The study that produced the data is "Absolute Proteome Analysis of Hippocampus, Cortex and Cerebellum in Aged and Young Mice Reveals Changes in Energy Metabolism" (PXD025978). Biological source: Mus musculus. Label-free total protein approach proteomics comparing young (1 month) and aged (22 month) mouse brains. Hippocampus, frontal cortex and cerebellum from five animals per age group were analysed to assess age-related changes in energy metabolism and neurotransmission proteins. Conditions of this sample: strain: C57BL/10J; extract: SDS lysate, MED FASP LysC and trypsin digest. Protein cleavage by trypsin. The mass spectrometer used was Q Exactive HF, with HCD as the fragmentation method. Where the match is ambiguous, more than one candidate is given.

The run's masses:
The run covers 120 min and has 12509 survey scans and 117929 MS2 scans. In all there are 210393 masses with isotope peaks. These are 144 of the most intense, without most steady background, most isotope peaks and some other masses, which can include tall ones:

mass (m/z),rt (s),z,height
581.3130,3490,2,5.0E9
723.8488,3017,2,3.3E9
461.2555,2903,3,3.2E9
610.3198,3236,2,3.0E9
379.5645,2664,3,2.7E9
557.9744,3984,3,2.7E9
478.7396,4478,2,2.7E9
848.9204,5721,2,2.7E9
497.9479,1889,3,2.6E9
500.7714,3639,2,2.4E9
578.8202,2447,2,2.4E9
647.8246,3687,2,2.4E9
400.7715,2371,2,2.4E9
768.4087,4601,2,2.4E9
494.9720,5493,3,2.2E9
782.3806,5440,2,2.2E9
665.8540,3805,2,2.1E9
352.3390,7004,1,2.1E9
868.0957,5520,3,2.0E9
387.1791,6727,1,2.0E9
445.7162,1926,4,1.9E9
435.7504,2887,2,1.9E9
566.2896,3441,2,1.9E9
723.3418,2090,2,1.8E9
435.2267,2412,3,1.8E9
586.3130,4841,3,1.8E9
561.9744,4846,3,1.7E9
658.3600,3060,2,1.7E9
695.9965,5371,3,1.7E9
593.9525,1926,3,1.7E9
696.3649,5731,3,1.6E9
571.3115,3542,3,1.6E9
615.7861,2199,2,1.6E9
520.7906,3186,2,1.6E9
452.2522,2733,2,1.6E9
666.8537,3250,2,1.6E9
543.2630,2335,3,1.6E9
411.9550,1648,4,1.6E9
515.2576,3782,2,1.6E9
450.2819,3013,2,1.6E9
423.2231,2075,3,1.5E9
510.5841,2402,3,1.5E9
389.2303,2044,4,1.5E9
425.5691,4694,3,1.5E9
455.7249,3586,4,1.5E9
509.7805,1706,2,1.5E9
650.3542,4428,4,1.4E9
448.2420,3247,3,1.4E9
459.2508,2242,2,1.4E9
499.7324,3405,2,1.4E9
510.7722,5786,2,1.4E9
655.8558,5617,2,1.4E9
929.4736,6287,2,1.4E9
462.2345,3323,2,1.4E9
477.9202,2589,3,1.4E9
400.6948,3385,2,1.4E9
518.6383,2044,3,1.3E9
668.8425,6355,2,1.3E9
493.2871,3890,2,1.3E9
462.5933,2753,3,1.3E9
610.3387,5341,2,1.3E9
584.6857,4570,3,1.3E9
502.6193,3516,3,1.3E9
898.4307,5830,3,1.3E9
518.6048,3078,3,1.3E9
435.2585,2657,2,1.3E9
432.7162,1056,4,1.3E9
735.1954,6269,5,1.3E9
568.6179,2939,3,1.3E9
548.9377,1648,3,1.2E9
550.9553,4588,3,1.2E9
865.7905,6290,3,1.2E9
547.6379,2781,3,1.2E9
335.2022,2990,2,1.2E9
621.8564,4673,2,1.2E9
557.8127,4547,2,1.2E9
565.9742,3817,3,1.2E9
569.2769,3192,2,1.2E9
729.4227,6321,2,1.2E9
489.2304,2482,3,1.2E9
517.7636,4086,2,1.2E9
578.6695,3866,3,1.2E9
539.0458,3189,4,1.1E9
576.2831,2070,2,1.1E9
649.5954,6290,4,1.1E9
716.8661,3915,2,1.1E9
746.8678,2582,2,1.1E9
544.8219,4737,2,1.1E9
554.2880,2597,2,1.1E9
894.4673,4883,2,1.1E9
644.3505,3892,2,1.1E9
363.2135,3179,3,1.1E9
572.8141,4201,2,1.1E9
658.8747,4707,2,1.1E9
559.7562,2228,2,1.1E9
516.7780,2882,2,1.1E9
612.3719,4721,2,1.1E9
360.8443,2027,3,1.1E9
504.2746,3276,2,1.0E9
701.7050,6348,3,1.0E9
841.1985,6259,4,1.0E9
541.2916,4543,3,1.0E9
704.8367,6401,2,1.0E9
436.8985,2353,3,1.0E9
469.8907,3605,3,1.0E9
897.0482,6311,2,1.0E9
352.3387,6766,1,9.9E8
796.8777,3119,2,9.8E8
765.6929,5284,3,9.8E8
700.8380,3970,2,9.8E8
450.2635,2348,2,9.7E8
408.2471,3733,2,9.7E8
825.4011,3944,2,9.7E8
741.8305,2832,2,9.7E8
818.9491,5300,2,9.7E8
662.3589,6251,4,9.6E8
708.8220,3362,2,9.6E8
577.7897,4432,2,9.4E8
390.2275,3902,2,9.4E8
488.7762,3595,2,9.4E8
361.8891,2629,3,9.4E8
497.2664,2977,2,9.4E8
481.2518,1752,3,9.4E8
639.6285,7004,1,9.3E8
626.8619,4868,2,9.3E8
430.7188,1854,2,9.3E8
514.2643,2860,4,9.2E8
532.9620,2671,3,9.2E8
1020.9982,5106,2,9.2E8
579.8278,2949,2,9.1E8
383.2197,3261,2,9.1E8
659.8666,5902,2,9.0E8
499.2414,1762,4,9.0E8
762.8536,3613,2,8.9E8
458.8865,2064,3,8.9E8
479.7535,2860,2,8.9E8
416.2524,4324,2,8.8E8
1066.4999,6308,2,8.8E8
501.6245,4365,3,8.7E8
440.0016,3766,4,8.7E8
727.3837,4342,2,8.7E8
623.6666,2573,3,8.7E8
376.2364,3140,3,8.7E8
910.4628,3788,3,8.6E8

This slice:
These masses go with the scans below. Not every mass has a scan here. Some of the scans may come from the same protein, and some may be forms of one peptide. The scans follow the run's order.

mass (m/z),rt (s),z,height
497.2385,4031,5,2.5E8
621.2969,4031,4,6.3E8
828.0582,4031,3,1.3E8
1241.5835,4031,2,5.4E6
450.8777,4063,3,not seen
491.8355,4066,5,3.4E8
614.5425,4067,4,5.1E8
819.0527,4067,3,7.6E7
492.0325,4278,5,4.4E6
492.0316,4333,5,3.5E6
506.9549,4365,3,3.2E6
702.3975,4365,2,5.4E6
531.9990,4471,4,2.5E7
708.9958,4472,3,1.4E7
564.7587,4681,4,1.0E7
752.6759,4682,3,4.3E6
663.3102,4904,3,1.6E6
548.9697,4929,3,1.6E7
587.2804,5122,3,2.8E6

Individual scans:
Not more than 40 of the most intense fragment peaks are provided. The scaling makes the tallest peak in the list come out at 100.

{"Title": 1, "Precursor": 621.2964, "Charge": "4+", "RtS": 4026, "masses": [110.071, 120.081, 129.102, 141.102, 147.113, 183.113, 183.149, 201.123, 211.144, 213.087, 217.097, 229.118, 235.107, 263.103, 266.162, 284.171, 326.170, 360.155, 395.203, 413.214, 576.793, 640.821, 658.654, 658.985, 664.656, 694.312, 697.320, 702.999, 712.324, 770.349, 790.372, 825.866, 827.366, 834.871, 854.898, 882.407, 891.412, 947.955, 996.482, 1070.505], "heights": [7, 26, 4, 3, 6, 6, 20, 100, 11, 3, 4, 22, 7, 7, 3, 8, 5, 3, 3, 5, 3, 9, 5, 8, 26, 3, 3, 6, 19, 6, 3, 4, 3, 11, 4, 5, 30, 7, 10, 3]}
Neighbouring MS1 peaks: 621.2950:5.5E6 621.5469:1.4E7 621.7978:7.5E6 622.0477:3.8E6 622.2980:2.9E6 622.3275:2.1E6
Identified fragments: y1 +K 147.11 | y2 +H 284.17 | y3 +E 413.21 | y6 +PSD 712.32 | y13++ 770.35 | y14++ +E 834.87 | y15++ +I 891.41 | y16++ +I 947.96 | y17++ +P 996.48 | y17+++ 664.66 | y18+++ +D 703.00 | b2 +DL 229.12 | y1-H2O 129.10 | y2-H2O 266.16 | y3-H2O 395.20 | y6-H2O 694.31 | y12-NH3++ 697.32 | y14-H2O++ 825.87 | y15-H2O++ 882.41 | a2 201.12 | internal PI-CO 183.15 | internal PI 211.14 | internal DP 213.09 | internal FD-CO 235.11 | internal FD 263.10 | internal DPI 326.17 | internal FDP 360.16 | imm. H 110.07 | imm. F 120.08
Possible sequences: {"DLFDPIIEERHGGYQPSDEHK": 0.99}

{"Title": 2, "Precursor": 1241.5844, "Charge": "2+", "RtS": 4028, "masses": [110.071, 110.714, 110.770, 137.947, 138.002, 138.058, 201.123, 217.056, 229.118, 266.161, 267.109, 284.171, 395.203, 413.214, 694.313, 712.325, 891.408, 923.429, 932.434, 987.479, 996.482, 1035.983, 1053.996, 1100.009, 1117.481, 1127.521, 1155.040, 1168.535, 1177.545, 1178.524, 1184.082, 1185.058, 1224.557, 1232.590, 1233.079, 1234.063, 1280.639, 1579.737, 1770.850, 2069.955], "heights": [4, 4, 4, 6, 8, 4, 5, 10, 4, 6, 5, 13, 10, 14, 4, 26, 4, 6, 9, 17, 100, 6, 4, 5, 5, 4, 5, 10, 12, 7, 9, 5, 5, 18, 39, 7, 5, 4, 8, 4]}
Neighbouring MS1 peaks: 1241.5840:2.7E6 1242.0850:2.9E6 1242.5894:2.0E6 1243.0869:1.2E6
The same neutral mass as scan 1, in a different charge state and at about the same time. Shared peaks include scan 1's b2, y2, y3, y6, y15++ and y17++.
Identified fragments: y2 +HK 284.17 | y3 +E 413.21 | y6 +PSD 712.33 | y10 1117.48 | y15++ 891.41 | y17++ +PI 996.48 | y18++ +D 1054.00 | y19++ +F 1127.52 | y20++ +L 1184.08 | b2 +DL 229.12 | b15 1770.85 | b18 +PSD 2069.96 | b19++ +E 1100.01 | b20++ +H 1168.54 | y2-H2O 266.16 | y3-H2O 395.20 | y6-H2O 694.31 | y17-H2O++ 987.48 | a2 201.12 | p-H2O++ 1232.59 | p-NH3++ 1233.08 | internal EH 267.11 | imm. H 110.07
Possible sequences: {"DLFDPIIEERHGGYQPSDEHK": 0.99}

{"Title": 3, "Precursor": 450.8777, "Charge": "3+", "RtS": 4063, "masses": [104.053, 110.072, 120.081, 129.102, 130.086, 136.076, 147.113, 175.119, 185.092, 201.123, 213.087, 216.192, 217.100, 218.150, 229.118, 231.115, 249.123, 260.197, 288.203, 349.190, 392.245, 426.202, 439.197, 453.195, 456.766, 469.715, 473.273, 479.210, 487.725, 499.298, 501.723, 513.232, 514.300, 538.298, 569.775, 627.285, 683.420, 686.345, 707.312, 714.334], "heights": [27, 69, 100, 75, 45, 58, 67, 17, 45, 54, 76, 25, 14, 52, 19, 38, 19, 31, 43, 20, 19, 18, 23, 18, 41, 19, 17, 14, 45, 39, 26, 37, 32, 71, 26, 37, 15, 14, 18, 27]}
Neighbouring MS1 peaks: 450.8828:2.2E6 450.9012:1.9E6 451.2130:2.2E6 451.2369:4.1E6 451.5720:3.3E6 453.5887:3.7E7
Identified fragments: y1 +K 147.11 | y2 +A 218.15 | y3 +M 349.19 | y6 +NNH 714.33 | y7++ +H 426.20 | y8++ +S 469.72 | y9++ +S 513.23 | y10++ +L 569.78 | y11++ +D 627.29 | b2 +PD 213.09 | b9++ 501.72 | y1-H2O 129.10 | y1-NH3 130.09 | y2-NH3 201.12 | a2 185.09 | internal DL 229.12 | imm. M 104.05 | imm. H 110.07
Possible sequences: {"PDLSSHNNHMAK": 0.99}

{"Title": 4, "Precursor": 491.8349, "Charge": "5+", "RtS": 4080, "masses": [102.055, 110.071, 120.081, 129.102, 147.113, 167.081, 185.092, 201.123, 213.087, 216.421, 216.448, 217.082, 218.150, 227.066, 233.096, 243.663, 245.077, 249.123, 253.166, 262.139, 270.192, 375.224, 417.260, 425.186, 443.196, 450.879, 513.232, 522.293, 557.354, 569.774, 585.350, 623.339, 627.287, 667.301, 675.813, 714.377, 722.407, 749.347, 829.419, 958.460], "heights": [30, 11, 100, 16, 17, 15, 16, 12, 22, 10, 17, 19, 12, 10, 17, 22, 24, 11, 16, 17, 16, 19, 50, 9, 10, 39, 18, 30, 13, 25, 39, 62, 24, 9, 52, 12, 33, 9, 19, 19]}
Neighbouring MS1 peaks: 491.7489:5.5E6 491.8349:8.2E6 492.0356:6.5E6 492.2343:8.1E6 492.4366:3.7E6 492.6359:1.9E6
Compared with scan 3, the neutral mass is about 1104.53 Da heavier. The peaks in common include that scan's y1, y2, y9++, y10++ and y11++.
Identified fragments: y1 +K 147.11 | y2 +A 218.15 | y9++ 513.23 | y10++ +L 569.77 | y11++ +D 627.29 | y12++ +P 675.81 | y12+++ 450.88 | y13++ +F 749.35 | b2 +LR 270.19 | b3 +F 417.26 | b5 +PA 585.35 | b7 +ED 829.42 | b8 +E 958.46 | y1-H2O 129.10 | y2-NH3 201.12 | y12-NH3++ 667.30 | b2-NH3 253.17 | a5 557.35 | internal PD-CO 185.09 | internal PD 213.09 | internal ED-CO 217.08 | internal ED-H2O 227.07 | internal ED 245.08 | imm. E 102.06 | imm. H 110.07 | imm. F 120.08
Possible sequences: {"LRFPAEDEFPDLSSHNNHMAK": 0.99}
Likely also present: EMVTFLDK/2 at m/z 491.75, with y2 262.14 | y3 375.22 | y4 522.29 | y5 623.34 | y6 722.41

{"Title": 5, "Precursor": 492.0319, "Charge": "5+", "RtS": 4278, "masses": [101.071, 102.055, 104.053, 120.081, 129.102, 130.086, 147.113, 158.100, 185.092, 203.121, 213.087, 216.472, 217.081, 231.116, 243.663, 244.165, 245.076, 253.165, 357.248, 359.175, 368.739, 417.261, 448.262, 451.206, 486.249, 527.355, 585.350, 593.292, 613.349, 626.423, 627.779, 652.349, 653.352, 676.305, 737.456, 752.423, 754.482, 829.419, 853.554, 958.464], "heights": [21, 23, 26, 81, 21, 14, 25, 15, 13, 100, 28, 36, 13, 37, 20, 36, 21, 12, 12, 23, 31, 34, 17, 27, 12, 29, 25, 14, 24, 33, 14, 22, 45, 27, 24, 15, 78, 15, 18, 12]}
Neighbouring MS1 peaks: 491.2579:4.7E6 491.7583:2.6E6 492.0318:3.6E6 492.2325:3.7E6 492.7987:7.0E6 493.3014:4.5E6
Relative to scan 4, this peptide measures about 0.98 Da heavier. Shared peaks include scan 4's b3, b5, b7, b8 and y1. Moved by the same mass, divided by the ion's charge: scan 4's y11++ to 627.78, y12++ to 676.31, y12+++ to 451.21.
Identified fragments: y1 +K 147.11 | y4 +HMA 486.25 | y11++ 627.78 | y12++ +P 676.31 | y12+++ 451.21 | b3 +LRF 417.26 | b5 +PA 585.35 | b7 +ED 829.42 | b8 +E 958.46 | y1-H2O 129.10 | y1-NH3 130.09 | b2-NH3 253.17 | imm. E 102.06 | imm. M 104.05 | imm. F 120.08
Possible sequences: {"LRFPAEDEFPDLSSHNN(deam)HMAK": 0.55, "LRFPAEDEFPDLSSHN(deam)NHMAK": 0.30}
Same sequence; the site is what is uncertain.

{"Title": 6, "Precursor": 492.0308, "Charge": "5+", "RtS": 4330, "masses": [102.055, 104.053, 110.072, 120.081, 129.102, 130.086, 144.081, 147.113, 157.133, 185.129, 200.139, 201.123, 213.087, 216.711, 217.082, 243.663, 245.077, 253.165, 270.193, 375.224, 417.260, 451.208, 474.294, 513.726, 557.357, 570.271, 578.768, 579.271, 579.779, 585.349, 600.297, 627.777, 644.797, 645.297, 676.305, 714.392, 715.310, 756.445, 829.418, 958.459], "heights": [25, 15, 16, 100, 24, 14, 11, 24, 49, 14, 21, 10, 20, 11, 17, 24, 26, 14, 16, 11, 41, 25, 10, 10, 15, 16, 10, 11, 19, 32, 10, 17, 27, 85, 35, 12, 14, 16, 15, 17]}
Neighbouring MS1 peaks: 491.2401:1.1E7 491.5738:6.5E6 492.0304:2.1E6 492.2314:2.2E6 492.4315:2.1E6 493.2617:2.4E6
Relative to scan 4, this peptide measures about 0.98 Da heavier. Shared peaks include scan 4's b2, b3, b5, b7, b8 and y1. Moved by the same mass, divided by the ion's charge: that scan's y9++ to 513.73, y10++ to 570.27, y11++ to 627.78, y12++ to 676.31, y12+++ to 451.21.
Identified fragments: y1 +K 147.11 | y5 600.30 | y6 +N(deam) 715.31 | y9++ +SSH 513.73 | y10++ +L 570.27 | y11++ +D 627.78 | y12++ +P 676.31 | y12+++ 451.21 | b2 +LR 270.19 | b3 +F 417.26 | b5 +PA 585.35 | b6 +E 714.39 | b7 +D 829.42 | b8 +E 958.46 | y1-H2O 129.10 | y1-NH3 130.09 | y2-H2O 200.14 | y2-NH3 201.12 | b2-NH3 253.17 | a5 557.36 | internal PD 213.09 | internal ED-CO 217.08 | internal ED 245.08 | imm. E 102.06 | imm. M 104.05 | imm. H 110.07 | imm. F 120.08
Possible sequences: {"LRFPAEDEFPDLSSHN(deam)NHMAK": 0.80, "LRFPAEDEFPDLSSHNN(deam)HMAK": 0.15}
Same sequence; the site is what is uncertain.

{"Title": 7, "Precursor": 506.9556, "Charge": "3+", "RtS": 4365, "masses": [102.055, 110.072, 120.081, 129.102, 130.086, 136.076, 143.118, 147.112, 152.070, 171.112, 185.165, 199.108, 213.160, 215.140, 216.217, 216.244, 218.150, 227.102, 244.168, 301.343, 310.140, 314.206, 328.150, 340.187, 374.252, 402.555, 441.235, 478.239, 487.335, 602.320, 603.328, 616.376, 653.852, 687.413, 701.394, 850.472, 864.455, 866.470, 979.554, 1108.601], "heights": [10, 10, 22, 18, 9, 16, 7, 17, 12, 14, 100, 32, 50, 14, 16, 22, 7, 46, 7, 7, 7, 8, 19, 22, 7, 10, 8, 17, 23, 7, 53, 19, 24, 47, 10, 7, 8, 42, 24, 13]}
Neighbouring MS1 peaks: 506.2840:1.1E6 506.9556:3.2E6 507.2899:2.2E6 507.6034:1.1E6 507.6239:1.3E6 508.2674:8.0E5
Identified fragments: nothing assigned
Possible sequences: none found

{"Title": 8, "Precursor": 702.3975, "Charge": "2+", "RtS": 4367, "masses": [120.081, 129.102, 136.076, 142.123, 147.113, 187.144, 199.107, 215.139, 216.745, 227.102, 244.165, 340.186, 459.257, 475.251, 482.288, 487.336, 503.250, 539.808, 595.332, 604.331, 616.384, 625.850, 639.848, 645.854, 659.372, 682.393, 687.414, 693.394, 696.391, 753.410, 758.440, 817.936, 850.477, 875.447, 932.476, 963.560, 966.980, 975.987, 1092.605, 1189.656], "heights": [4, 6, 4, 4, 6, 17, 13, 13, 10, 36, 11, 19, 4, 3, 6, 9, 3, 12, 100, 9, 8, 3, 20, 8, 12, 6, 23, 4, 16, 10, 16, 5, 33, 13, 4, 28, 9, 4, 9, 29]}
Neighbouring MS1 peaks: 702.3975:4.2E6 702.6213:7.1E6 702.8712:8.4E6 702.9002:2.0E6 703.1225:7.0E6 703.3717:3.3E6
Identified fragments: y1 +K 147.11 | y4 +LRA 487.34 | y6 +AE 687.41 | y7 +Y 850.48 | y8 +L 963.56 | y8++ 482.29 | y9 +E 1092.61 | y10 +P 1189.66 | y10++ 595.33 | y11++ +T 645.85 | b2 +LT 215.14 | y1-H2O 129.10 | a2 187.14 | p-H2O++ 693.39 | internal TP 199.11 | internal PE 227.10 | internal PEL 340.19 | internal PELY 503.25 | imm. Y 136.08
Possible sequences: {"LTPELYAELRAK": 0.99}

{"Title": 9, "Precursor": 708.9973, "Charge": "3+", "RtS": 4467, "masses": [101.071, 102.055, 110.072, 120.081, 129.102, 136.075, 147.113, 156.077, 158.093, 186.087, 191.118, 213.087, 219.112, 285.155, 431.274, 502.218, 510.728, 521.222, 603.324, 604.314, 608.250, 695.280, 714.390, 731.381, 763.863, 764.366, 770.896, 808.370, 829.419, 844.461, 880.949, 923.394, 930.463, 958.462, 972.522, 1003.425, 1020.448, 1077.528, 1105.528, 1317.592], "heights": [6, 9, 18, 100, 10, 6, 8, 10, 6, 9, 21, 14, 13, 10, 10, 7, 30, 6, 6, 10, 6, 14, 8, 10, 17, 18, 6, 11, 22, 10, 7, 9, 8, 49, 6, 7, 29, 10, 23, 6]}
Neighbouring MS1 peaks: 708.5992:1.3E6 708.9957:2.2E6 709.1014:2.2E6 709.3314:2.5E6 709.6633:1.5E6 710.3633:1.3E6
Compared with scan 4, the neutral mass is about 330.17 Da lighter. Recurring here: that scan's b7 and b8. Shifted by that mass, divided by the ion's charge: that scan's y12++ to 510.73 (y9++ here).
Identified fragments: y1 +H 156.08 | y4 +HNN 521.22 | y5 +S 608.25 | y6 +S 695.28 | y7 +L 808.37 | y8 +D 923.39 | y9 +P 1020.45 | y9++ 510.73 | b6 714.39 | b7 +D 829.42 | b8 +E 958.46 | b9 +F 1105.53 | y9-NH3 1003.43 | y9-NH3++ 502.22 | a8 930.46 | a9 1077.53 | internal PD 213.09 | imm. E 102.06 | imm. H 110.07 | imm. F 120.08
Possible sequences: {"LRFPAEDEFPDLSSHNNH": 0.99}

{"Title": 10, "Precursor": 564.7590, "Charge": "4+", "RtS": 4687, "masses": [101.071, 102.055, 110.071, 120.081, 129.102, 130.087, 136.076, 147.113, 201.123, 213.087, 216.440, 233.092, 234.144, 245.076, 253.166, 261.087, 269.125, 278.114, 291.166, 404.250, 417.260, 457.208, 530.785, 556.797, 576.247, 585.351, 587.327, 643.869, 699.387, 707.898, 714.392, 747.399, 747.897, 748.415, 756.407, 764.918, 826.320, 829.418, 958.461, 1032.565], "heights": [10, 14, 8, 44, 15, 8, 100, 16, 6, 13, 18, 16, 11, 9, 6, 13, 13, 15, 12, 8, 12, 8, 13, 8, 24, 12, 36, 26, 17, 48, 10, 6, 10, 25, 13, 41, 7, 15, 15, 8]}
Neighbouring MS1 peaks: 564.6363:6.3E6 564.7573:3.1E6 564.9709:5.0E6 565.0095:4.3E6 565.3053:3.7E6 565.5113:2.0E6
Relative to scan 9, this peptide measures about 131.04 Da heavier. Recurring here: that scan's b6, b7 and b8. Shifted by that mass, divided by the ion's charge: scan 9's y6 to 826.32 (y7 here), y9++ to 576.25 (y10++ here).
Identified fragments: y7 826.32 | y10++ +PDL 576.25 | b3 +LRF 417.26 | b5 +PA 585.35 | b6 +E 714.39 | b7 +D 829.42 | b8 +E 958.46 | b2-NH3 253.17 | imm. E 102.06 | imm. H 110.07 | imm. F 120.08
Possible sequences: {"LRFPAEDEFPDLSSHNNHM": 0.90}

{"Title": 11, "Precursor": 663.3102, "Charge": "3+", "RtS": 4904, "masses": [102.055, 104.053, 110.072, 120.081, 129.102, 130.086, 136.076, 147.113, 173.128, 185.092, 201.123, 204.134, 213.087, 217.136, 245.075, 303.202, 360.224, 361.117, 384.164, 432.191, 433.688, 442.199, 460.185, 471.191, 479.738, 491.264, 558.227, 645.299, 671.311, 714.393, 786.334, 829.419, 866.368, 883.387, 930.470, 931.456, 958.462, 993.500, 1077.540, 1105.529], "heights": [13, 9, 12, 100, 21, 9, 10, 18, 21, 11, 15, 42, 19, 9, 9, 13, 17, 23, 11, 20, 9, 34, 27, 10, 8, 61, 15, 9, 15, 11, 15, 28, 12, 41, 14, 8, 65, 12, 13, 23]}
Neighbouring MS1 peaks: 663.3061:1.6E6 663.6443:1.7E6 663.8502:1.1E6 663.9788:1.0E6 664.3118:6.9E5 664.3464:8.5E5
Against scan 9, the neutral mass is about 137.06 Da lighter. Recurring here: that scan's b6, b7, b8 and b9. Shifted by that mass: that scan's y4 to 384.16 (y3 here), y5 to 471.19 (y4 here), y6 to 558.23 (y5 here), y7 to 671.31 (y6 here), y8 to 786.33 (y7 here).
Identified fragments: y3 +HNN 384.16 | y4 +S 471.19 | y5 +S 558.23 | y6 +L 671.31 | y7 +D 786.33 | y8 +P 883.39 | y8++ 442.20 | b6 714.39 | b7 +D 829.42 | b8 +E 958.46 | b8++ 479.74 | b9 +F 1105.53 | y8-NH3 866.37 | y8-NH3++ 433.69 | a8 930.47 | a9 1077.54 | internal LS-CO 173.13 | internal PD-CO 185.09 | internal LS 201.12 | internal PD 213.09 | internal ED 245.08 | imm. E 102.06 | imm. H 110.07 | imm. F 120.08
Possible sequences: {"LRFPAEDEFPDLSSHNN": 0.99}

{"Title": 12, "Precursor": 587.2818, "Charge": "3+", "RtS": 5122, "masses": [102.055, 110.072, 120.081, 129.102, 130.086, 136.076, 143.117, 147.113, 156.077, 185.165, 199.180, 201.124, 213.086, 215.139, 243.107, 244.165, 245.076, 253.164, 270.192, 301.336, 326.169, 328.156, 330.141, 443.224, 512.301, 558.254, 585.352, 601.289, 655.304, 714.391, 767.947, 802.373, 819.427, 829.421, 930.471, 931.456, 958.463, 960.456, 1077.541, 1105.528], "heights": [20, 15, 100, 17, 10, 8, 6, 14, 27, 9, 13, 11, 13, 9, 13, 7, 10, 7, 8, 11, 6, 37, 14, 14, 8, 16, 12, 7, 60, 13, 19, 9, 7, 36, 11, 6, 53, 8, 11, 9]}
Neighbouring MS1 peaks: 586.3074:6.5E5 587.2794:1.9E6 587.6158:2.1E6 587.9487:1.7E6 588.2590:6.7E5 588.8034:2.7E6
Against scan 11, this peptide measures about 228.09 Da lighter. The peaks in common include scan 11's b6, b7, b8 and b9. Moved by the same mass: that scan's y3 to 156.08 (y1 here), y4 to 243.11 (y2 here), y5 to 330.14 (y3 here), y6 to 443.22 (y4 here), y7 to 558.25 (y5 here).
Identified fragments: y1 +H 156.08 | y2 +S 243.11 | y3 +S 330.14 | y4 +L 443.22 | y5 +D 558.25 | y6 +P 655.30 | y6++ 328.16 | y7 +F 802.37 | b2 +LR 270.19 | b5 +FPA 585.35 | b6 +E 714.39 | b7 +D 829.42 | b8 +E 958.46 | b9 +F 1105.53 | b2-NH3 253.16 | a8 930.47 | a9 1077.54 | internal LS 201.12 | internal PD 213.09 | internal ED 245.08 | internal PDL 326.17 | imm. E 102.06 | imm. H 110.07 | imm. F 120.08
Possible sequences: {"LRFPAEDEFPDLSSH": 0.99}

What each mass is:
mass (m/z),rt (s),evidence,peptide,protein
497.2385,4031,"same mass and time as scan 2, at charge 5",DLFDPIIEERHGGYQPSDEHK,Ckb
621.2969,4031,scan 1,DLFDPIIEERHGGYQPSDEHK,Ckb
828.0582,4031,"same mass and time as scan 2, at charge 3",DLFDPIIEERHGGYQPSDEHK,Ckb
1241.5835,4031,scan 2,DLFDPIIEERHGGYQPSDEHK,Ckb
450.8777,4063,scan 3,PDLSSHNNHMAK,Ckb
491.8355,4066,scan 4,LRFPAEDEFPDLSSHNNHMAK,Ckb
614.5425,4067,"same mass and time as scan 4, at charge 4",LRFPAEDEFPDLSSHNNHMAK,Ckb
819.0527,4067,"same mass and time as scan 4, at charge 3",LRFPAEDEFPDLSSHNNHMAK,Ckb
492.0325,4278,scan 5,LRFPAEDEFPDLSSHNN(deam)HMAK (site uncertain),Ckb
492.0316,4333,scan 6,LRFPAEDEFPDLSSHN(deam)NHMAK (site uncertain),Ckb
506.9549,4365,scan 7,no label,-
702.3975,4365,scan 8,LTPELYAELRAK,Ckb
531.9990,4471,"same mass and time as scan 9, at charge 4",LRFPAEDEFPDLSSHNNH,Ckb
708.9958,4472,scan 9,LRFPAEDEFPDLSSHNNH,Ckb
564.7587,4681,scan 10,LRFPAEDEFPDLSSHNNHM,Ckb
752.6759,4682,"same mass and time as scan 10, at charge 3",LRFPAEDEFPDLSSHNNHM,Ckb
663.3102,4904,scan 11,LRFPAEDEFPDLSSHNN,Ckb
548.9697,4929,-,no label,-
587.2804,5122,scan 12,LRFPAEDEFPDLSSH,Ckb

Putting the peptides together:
- Scans 1, 2, 3, 4, 5, 6, 8, 9, 10, 11 and 12: 8 peptides of Creatine kinase B-type (Ckb, Q04447). These scans cover residues 12-32, 34-45 and 87-107 of its 381 residues.